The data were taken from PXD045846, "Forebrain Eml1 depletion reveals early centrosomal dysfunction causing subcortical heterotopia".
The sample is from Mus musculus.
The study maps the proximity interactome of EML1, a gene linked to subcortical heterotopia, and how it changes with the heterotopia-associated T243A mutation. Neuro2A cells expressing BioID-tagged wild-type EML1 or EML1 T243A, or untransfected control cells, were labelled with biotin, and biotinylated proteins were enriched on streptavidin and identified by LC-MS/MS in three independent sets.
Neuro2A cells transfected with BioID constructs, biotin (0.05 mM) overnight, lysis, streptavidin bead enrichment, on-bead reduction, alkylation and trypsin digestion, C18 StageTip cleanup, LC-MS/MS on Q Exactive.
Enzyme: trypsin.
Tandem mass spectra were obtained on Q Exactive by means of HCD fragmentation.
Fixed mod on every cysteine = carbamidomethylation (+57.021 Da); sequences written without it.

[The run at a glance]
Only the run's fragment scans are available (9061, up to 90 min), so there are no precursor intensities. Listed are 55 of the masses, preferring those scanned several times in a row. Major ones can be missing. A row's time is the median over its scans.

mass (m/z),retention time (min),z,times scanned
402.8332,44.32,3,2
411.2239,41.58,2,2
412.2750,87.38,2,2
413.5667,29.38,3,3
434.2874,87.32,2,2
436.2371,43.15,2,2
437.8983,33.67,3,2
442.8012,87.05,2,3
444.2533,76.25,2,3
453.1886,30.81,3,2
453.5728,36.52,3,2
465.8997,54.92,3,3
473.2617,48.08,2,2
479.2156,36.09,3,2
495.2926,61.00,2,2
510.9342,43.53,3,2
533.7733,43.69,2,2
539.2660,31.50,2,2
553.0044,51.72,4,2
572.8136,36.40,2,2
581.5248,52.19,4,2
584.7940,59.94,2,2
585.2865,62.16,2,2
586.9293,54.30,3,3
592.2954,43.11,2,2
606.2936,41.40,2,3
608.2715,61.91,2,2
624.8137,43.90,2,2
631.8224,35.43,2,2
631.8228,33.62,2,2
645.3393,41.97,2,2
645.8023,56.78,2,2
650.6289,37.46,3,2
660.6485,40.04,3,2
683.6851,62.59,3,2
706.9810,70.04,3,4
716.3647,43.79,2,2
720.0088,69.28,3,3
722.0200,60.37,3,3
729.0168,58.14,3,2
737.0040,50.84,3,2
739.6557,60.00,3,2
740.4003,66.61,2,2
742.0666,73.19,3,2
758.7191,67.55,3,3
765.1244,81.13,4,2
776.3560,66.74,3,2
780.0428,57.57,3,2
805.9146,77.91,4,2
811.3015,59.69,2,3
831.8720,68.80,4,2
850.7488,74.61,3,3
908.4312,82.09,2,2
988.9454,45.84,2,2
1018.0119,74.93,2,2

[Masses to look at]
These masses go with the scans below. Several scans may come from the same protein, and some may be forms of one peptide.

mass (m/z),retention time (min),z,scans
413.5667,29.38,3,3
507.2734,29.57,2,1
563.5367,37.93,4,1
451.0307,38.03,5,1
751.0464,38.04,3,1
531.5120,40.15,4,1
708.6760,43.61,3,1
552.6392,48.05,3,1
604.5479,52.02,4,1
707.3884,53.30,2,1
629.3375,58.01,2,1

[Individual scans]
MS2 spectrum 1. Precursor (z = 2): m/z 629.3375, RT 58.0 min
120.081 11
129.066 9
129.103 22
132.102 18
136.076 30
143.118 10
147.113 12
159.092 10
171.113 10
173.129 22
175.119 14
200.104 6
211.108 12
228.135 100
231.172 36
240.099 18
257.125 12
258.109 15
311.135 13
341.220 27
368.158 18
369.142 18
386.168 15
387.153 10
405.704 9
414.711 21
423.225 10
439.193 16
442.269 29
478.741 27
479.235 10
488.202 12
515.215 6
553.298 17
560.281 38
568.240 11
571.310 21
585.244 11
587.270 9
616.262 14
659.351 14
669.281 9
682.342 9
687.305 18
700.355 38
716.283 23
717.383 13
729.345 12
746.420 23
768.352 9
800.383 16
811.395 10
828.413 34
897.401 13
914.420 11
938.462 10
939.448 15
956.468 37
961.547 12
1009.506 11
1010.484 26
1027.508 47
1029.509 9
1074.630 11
Labelled peaks:
mz,ion
132.102,y1 +L
231.172,y2 +V
228.135,b2 +LN
341.220,b3 +I
442.269,b4 +T
571.310,b5 +E
700.355,b6 +E
828.413,b7 +Q
956.468,b8 +Q
1027.508,b9 +A
211.108,b2-17
553.298,b5-18
682.342,b6-18
938.462,b8-18
939.448,b8-17
1009.506,b9-18
1010.484,b9-17
143.118,internal AV-28
171.113,internal AV
200.104,internal QA
240.099,internal EQ-18
257.125,internal QQ
258.109,internal EQ
368.158,internal EQQ-18
369.142,internal EEQ-18
386.168,internal EQQ
387.153,internal EEQ
488.202,internal TEEQ
515.215,internal EEQQ
Peptide candidates:
- LNITEEQQAVL (almost certain)

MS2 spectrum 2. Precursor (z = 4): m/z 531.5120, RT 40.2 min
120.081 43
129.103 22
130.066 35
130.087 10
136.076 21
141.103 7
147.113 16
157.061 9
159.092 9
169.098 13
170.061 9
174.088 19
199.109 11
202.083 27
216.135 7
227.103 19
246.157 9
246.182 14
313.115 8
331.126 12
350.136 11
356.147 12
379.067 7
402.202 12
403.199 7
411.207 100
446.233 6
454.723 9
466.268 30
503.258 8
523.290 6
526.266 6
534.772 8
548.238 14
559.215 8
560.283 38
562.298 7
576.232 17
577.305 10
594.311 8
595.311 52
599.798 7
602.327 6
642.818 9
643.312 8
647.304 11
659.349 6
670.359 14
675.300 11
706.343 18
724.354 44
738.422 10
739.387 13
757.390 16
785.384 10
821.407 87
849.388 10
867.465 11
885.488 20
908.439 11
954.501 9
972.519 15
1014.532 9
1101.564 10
Labelled peaks:
mz,ion
147.113,y1 +K
246.182,y2 +V
466.268,y4 +GY
595.311,y5 +E
724.354,y6 +E
821.407,y7 +P
411.207,y7^2
908.439,y8 +S
454.723,y8^2
202.083,b2 +NS
331.126,b3 +E
643.312,b6 +SKP
534.772,b10^2
129.103,y1-18
130.087,y1-17
577.305,y5-18
706.343,y6-18
402.202,y7-18^2
313.115,b3-18
599.798,b11-17^2
642.818,b12-18^2
849.388,b16-17^2
174.088,a2
141.103,internal PA-28
169.098,internal PA
199.109,internal EP-28
216.135,internal SK
227.103,internal EP
350.136,internal EGY
356.147,internal PEE
403.199,internal PAFS
523.290,internal PKEPA
576.232,internal PEEGY
670.359,internal PKEPAF
675.300,internal PEEGYV
120.081,imm(F)
136.076,imm(Y)
Peptide candidates:
- NSESKPKEPAFSPEEGYVK (almost certain)

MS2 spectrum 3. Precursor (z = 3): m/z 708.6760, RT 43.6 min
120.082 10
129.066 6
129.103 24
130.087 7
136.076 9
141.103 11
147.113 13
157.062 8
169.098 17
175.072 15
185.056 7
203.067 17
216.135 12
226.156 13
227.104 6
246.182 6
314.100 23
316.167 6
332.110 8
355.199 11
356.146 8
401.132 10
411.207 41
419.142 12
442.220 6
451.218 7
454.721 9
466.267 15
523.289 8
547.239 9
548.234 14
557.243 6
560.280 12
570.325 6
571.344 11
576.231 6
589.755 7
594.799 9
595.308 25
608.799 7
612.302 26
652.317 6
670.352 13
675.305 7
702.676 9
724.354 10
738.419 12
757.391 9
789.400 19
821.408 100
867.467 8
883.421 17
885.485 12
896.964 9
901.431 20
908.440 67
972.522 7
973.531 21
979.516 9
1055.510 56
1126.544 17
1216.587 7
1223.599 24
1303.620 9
Against scan 2, the neutral mass is about 0.99 Da heavier. Shared peaks include that scan's y2, y4, y5, y6, y7, y7^2, y8 and y8^2. Moved by the same mass: scan 2's b2 to 203.067, b3 to 332.110.
Labelled peaks:
mz,ion
147.113,y1 +K
246.182,y2 +V
466.267,y4 +GY
595.308,y5 +E
724.354,y6 +E
821.408,y7 +P
411.207,y7^2
908.440,y8 +S
454.721,y8^2
1055.510,y9 +F
1126.544,y10 +A
1223.599,y11 +P
612.302,y11^2
789.400,y14^2 +PKE
896.964,y16^2 +SK
203.067,b2 +N[+0.9840]S
332.110,b3 +E
419.142,b4 +S
547.239,b5 +K
901.431,b8 +PKE
451.218,b8^2
1216.587,b11 +PAF
608.799,b11^2
1303.620,b12 +S
652.317,b12^2
129.103,y1-18
130.087,y1-17
185.056,b2-18
314.100,b3-18
401.132,b4-18
883.421,b8-18
175.072,a2
702.676,prec-18^3
141.103,internal PA-28
169.098,internal PA
216.135,internal SK
226.156,internal KP
227.104,internal EP
316.167,internal PAF
355.199,internal PKE
356.146,internal PEE
523.289,internal PKEPA
576.231,internal PEEGY
675.305,internal PEEGYV
120.082,imm(F)
136.076,imm(Y)
Peptide candidates:
- N[+0.9840]SESKPKEPAFSPEEGYVK (almost certain)

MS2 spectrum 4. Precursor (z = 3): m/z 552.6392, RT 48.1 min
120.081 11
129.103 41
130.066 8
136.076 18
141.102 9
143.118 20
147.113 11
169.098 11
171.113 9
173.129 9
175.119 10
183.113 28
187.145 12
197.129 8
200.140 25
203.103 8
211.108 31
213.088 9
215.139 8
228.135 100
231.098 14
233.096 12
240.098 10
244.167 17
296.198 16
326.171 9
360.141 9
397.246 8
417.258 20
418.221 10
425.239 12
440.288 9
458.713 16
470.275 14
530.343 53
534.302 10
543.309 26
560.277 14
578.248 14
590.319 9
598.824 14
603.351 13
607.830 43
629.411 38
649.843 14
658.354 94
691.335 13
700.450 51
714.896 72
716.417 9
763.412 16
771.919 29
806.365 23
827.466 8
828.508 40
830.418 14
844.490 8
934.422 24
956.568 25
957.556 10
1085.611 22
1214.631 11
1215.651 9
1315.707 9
Compared with scan 1, the neutral mass is about 398.24 Da heavier. Shared peaks include that scan's b2. Moved by the same mass: that scan's y1 to 530.343 (y4 here), y2 to 629.411 (y5 here).
Labelled peaks:
mz,ion
147.113,y1 +K
417.258,y3 +NR
530.343,y4 +L
629.411,y5 +V
700.450,y6 +A
828.508,y7 +Q
956.568,y8 +Q
1085.611,y9 +E
543.309,y9^2
607.830,y10^2 +E
1315.707,y11 +T
658.354,y11^2
714.896,y12^2 +I
771.919,y13^2 +N
228.135,b2 +LN
129.103,y1-18
470.275,y8-17^2
534.302,y9-18^2
598.824,y10-18^2
649.843,y11-17^2
763.412,y13-17^2
211.108,b2-17
425.239,b4-17
200.140,a2
143.118,internal AV-28
171.113,internal AV
187.145,internal IT-28
197.129,internal IT-18
203.103,internal TE-28
213.088,internal TE-18
215.139,internal IT
231.098,internal TE
360.141,internal TEE
Peptide candidates:
- LNITEEQQAVLNRK (almost certain)

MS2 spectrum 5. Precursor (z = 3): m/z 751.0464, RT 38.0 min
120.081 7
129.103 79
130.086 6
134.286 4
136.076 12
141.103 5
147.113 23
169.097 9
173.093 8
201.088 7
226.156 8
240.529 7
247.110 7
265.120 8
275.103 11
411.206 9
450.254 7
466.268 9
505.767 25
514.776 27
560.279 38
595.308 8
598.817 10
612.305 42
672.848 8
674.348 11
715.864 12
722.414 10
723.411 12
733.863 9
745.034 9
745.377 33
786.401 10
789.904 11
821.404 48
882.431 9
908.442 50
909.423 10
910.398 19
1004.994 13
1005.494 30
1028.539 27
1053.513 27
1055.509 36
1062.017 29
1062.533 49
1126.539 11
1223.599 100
Against scan 2, the neutral mass is about 128.10 Da heavier. Recurring here: that scan's y1, y4, y5, y7, y7^2 and y8. Shifted by that mass, divided by the ion's charge: that scan's b10^2 to 598.817 (b11^2 here).
Labelled peaks:
mz,ion
147.113,y1 +K
466.268,y4 +GYV
595.308,y5 +E
821.404,y7 +PE
411.206,y7^2
908.442,y8 +S
1055.509,y9 +F
1126.539,y10 +A
1223.599,y11 +P
612.305,y11^2
1004.994,y18^2
1062.017,y19^2 +N
674.348,b6
450.254,b8^2 +PK
1028.539,b9 +E
514.776,b9^2
598.817,b11^2 +PA
715.864,b13^2 +FS
129.103,y1-18
130.086,y1-17
1053.513,y19-17^2
265.120,b5-17^2
505.767,b9-18^2
745.034,prec-18^3
745.377,prec-17^3
141.103,internal PA-28
169.097,internal PA
226.156,internal KP
120.081,imm(F)
136.076,imm(Y)
1005.494,y18^2 isotope
Peptide candidates:
- KNSESKPKEPAFSPEEGYVK (almost certain)

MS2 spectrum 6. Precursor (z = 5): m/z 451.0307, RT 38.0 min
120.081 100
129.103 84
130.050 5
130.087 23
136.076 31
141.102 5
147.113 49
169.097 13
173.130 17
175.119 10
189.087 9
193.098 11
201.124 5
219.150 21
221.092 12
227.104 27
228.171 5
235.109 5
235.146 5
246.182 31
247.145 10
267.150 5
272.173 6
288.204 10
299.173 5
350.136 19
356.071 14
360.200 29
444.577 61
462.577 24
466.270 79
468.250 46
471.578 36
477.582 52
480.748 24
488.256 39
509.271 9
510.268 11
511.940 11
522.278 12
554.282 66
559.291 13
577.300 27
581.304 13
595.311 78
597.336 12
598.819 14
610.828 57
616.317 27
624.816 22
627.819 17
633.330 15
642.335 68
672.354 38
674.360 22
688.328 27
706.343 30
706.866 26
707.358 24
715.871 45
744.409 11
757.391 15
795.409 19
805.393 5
The same neutral mass as scan 5, at another charge and at about the same time. Shared peaks include that scan's b11^2, b13^2, y1, y4 and y5.
Labelled peaks:
mz,ion
147.113,y1 +K
246.182,y2 +V
466.270,y4 +GY
595.311,y5 +E
598.819,b11^2
672.354,b12^2 +F
715.871,b13^2 +S
477.582,b13^3
129.103,y1-18
130.087,y1-17
577.300,y5-18
706.343,y6-18
706.866,b13-18^2
707.358,b13-17^2
141.102,internal PA-28
169.097,internal PA
193.098,internal GY-28
221.092,internal GY
227.104,internal EP
235.109,internal FS
350.136,internal EGY
120.081,imm(F)
136.076,imm(Y)
Peptide candidates:
- KNSESKPKEPAFSPEEGYVK (highly likely)
Further peaks fit a co-eluting peptide: KVFFSEGAQANR, charge 3, m/z 451.90; its peaks: y1 175.119, b2 228.171, y3 360.200, y4 488.256, y6 616.317, b7 795.409

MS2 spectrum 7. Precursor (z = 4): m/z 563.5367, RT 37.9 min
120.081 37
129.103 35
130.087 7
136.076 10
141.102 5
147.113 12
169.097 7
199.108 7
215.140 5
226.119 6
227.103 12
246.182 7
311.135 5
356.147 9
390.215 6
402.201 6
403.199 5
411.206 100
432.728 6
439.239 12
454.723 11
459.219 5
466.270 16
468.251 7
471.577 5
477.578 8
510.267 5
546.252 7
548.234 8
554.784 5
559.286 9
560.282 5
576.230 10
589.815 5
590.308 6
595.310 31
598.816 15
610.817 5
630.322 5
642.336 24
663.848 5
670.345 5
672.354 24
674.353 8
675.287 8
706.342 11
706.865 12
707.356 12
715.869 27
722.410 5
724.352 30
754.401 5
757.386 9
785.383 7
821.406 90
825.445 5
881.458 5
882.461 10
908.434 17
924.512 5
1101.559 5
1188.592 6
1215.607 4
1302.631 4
Same neutral mass as scan 5, at another charge and at about the same time. The peaks in common include that scan's b11^2, b13^2, y1, y4, y5, y7, y7^2 and y8.
Labelled peaks:
mz,ion
147.113,y1 +K
246.182,y2 +V
466.270,y4 +GY
595.310,y5 +E
724.352,y6 +E
821.406,y7 +P
411.206,y7^2
908.434,y8 +S
454.723,y8^2
459.219,b4
546.252,b5 +S
674.353,b6 +K
598.816,b11^2
672.354,b12^2 +F
715.869,b13^2 +S
477.578,b13^3
129.103,y1-18
130.087,y1-17
706.342,y6-18
402.201,y7-18^2
226.119,b2-17
554.784,b10-17^2
589.815,b11-18^2
590.308,b11-17^2
706.865,b13-18^2
707.356,b13-17^2
559.286,prec-17^4
141.102,internal PA-28
169.097,internal PA
199.108,internal EP-28
227.103,internal EP
356.147,internal PEE
403.199,internal PAFS
576.230,internal PEEGY
120.081,imm(F)
136.076,imm(Y)
Peptide candidates:
- KNSESKPKEPAFSPEEGYVK (almost certain)

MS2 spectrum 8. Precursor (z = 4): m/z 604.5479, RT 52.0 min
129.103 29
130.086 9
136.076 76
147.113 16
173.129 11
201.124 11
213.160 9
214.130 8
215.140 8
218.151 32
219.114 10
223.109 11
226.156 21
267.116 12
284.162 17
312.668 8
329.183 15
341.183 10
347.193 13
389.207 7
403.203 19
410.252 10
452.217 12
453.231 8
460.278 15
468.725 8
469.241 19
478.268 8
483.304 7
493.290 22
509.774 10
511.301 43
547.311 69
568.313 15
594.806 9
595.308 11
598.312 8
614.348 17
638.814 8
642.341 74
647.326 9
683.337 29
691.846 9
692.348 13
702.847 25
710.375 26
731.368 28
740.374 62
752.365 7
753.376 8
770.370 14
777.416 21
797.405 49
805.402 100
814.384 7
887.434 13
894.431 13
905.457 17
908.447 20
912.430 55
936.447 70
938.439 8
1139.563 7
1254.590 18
Labelled peaks:
mz,ion
147.113,y1 +K
218.151,y2 +A
347.193,y3 +E
460.278,y4 +L
547.311,y5 +S
710.375,y6 +Y
797.405,y7 +S
912.430,y8 +D
1139.563,y10 +QV
1254.590,y11 +D
691.846,y12^2 +K
740.374,y13^2 +P
214.130,b2 +GR
410.252,b4 +PV
511.301,b5 +T
642.341,b6 +M
805.402,b7 +Y
403.203,b7^2
936.447,b8 +M
468.725,b8^2
638.814,b11^2 +PKD
702.847,b12^2 +Q
129.103,y1-18
130.086,y1-17
201.124,y2-17
329.183,y3-18
894.431,y8-18
683.337,y12-17^2
731.368,y13-18^2
493.290,b5-18
312.668,b6-18^2
483.304,a5
614.348,a6
908.447,a8
226.156,internal PK
341.183,internal PKD
469.241,internal PKDQ
568.313,internal PKDQV
136.076,imm(Y)
692.348,y12^2 isotope
Peptide candidates:
- GRPVTMYMPKDQVDSYSLEAK (almost certain)

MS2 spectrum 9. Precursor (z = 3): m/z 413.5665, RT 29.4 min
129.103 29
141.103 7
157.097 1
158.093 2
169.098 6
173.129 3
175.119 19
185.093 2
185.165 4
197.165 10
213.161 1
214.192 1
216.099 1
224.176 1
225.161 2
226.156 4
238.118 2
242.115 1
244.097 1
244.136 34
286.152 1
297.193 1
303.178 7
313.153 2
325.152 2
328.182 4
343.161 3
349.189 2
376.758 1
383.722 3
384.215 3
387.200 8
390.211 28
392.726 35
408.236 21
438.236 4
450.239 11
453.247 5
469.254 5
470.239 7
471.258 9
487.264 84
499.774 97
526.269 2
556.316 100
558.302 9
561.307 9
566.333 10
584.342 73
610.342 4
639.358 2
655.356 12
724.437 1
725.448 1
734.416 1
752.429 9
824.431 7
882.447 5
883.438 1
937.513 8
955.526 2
Labelled peaks:
mz,ion
175.119,y1 +R
303.178,y3 +GA
390.211,y4 +S
487.264,y5 +P
244.136,y5^2
558.302,y6 +A
655.356,y7 +P
328.182,y7^2
226.156,b2 +KP
157.097,b3^2 +S
471.258,b5 +AS
584.342,b6 +L
752.429,b8 +PA
158.093,y1-17
286.152,y3-17
469.254,y5-18
470.239,y5-17
453.247,b5-18
566.333,b6-18
734.416,b8-18
724.437,a8
141.103,internal PA-28
169.098,internal PA
185.093,internal PS
216.099,internal SGA
242.115,internal PSG
313.153,internal APSG
343.161,internal PSAS
Peptide candidates:
- KPSASLPAPSGAR (almost certain)

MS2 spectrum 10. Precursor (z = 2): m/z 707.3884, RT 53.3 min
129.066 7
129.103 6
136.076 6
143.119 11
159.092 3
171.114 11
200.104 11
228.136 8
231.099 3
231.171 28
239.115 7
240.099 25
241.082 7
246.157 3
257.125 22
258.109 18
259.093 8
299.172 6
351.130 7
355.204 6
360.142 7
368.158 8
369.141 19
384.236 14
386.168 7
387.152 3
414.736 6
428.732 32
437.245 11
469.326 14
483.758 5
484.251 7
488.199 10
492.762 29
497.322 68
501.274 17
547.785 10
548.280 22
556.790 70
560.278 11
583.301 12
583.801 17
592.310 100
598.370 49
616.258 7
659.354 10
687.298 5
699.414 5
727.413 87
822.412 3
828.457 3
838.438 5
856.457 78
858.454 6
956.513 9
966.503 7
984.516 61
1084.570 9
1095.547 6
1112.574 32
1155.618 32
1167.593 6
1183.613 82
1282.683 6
Against scan 1, the neutral mass is about 156.10 Da heavier. Recurring here: scan 1's y2. Moved by the same mass: scan 1's b2 to 384.236 (b3 here), b3 to 497.322 (b4 here), b4 to 598.370 (b5 here), b5 to 727.413 (b6 here), b6 to 856.457 (b7 here).
Labelled peaks:
mz,ion
231.171,y2 +VL
384.236,b3 +RLN
497.322,b4 +I
598.370,b5 +T
727.413,b6 +E
856.457,b7 +E
428.732,b7^2
984.516,b8 +Q
492.762,b8^2
1112.574,b9 +Q
556.790,b9^2
1183.613,b10 +A
592.310,b10^2
1282.683,b11 +V
355.204,b6-18^2
838.438,b7-18
966.503,b8-18
483.758,b8-18^2
484.251,b8-17^2
1095.547,b9-17
547.785,b9-18^2
548.280,b9-17^2
583.301,b10-18^2
583.801,b10-17^2
469.326,a4
699.414,a6
828.457,a7
1155.618,a10
143.119,internal AV-28
171.114,internal AV
200.104,internal QA
228.136,internal LN
231.099,internal TE
240.099,internal EQ-18
241.082,internal EE-18
257.125,internal QQ
258.109,internal EQ
259.093,internal EE
299.172,internal QAV
360.142,internal TEE
368.158,internal EQQ-18
369.141,internal EEQ-18
386.168,internal EQQ
387.152,internal EEQ
488.199,internal TEEQ
Peptide candidates:
- RLNITEEQQAVL (almost certain)

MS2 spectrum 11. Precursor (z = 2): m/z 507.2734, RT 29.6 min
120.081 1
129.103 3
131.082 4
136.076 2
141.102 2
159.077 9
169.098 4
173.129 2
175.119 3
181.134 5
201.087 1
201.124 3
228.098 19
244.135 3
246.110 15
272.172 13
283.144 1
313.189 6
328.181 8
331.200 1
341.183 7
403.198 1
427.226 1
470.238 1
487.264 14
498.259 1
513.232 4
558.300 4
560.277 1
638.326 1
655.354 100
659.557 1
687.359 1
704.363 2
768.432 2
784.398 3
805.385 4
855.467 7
Against scan 9, the neutral mass is about 225.15 Da lighter. The peaks in common include scan 9's y1, y5, y5^2, y6, y7 and y7^2. Moved by the same mass: that scan's b5 to 246.110 (b3 here).
Labelled peaks:
mz,ion
175.119,y1 +R
487.264,y5
244.135,y5^2
558.300,y6 +A
655.354,y7 +P
328.181,y7^2
768.432,y8 +L
855.467,y9 +S
159.077,b2 +SA
246.110,b3 +S
470.238,y5-17
638.326,y7-17
228.098,b3-18
341.183,b4-18
131.082,a2
141.102,internal PA-28
169.098,internal PA
173.129,internal SL-28
201.124,internal SL
Peptide candidates:
- SASLPAPSGAR (almost certain)

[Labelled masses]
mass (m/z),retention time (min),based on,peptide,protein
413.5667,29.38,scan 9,KPSASLPAPSGAR,Eml1
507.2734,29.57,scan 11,SASLPAPSGAR,Eml1
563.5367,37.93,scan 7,KNSESKPKEPAFSPEEGYVK,Eml1
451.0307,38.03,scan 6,KNSESKPKEPAFSPEEGYVK,Eml1
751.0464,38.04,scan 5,KNSESKPKEPAFSPEEGYVK,Eml1
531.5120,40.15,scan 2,NSESKPKEPAFSPEEGYVK,Eml1
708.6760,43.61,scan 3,N[+0.9840]SESKPKEPAFSPEEGYVK,Eml1
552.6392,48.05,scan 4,LNITEEQQAVLNRK,Eml1
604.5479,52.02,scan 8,GRPVTMYMPKDQVDSYSLEAK,Eml1
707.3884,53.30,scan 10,RLNITEEQQAVL,Eml1
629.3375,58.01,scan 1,LNITEEQQAVL,Eml1

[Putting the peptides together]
- Scans 1, 2, 3, 4, 5, 6, 7, 8, 9, 10 and 11: 8 peptides of Echinoderm microtubule-associated protein-like 1 (Eml1, Q05BC3). These scans cover residues 65-79, 106-118, 168-187 and 192-212 of its 814 residues.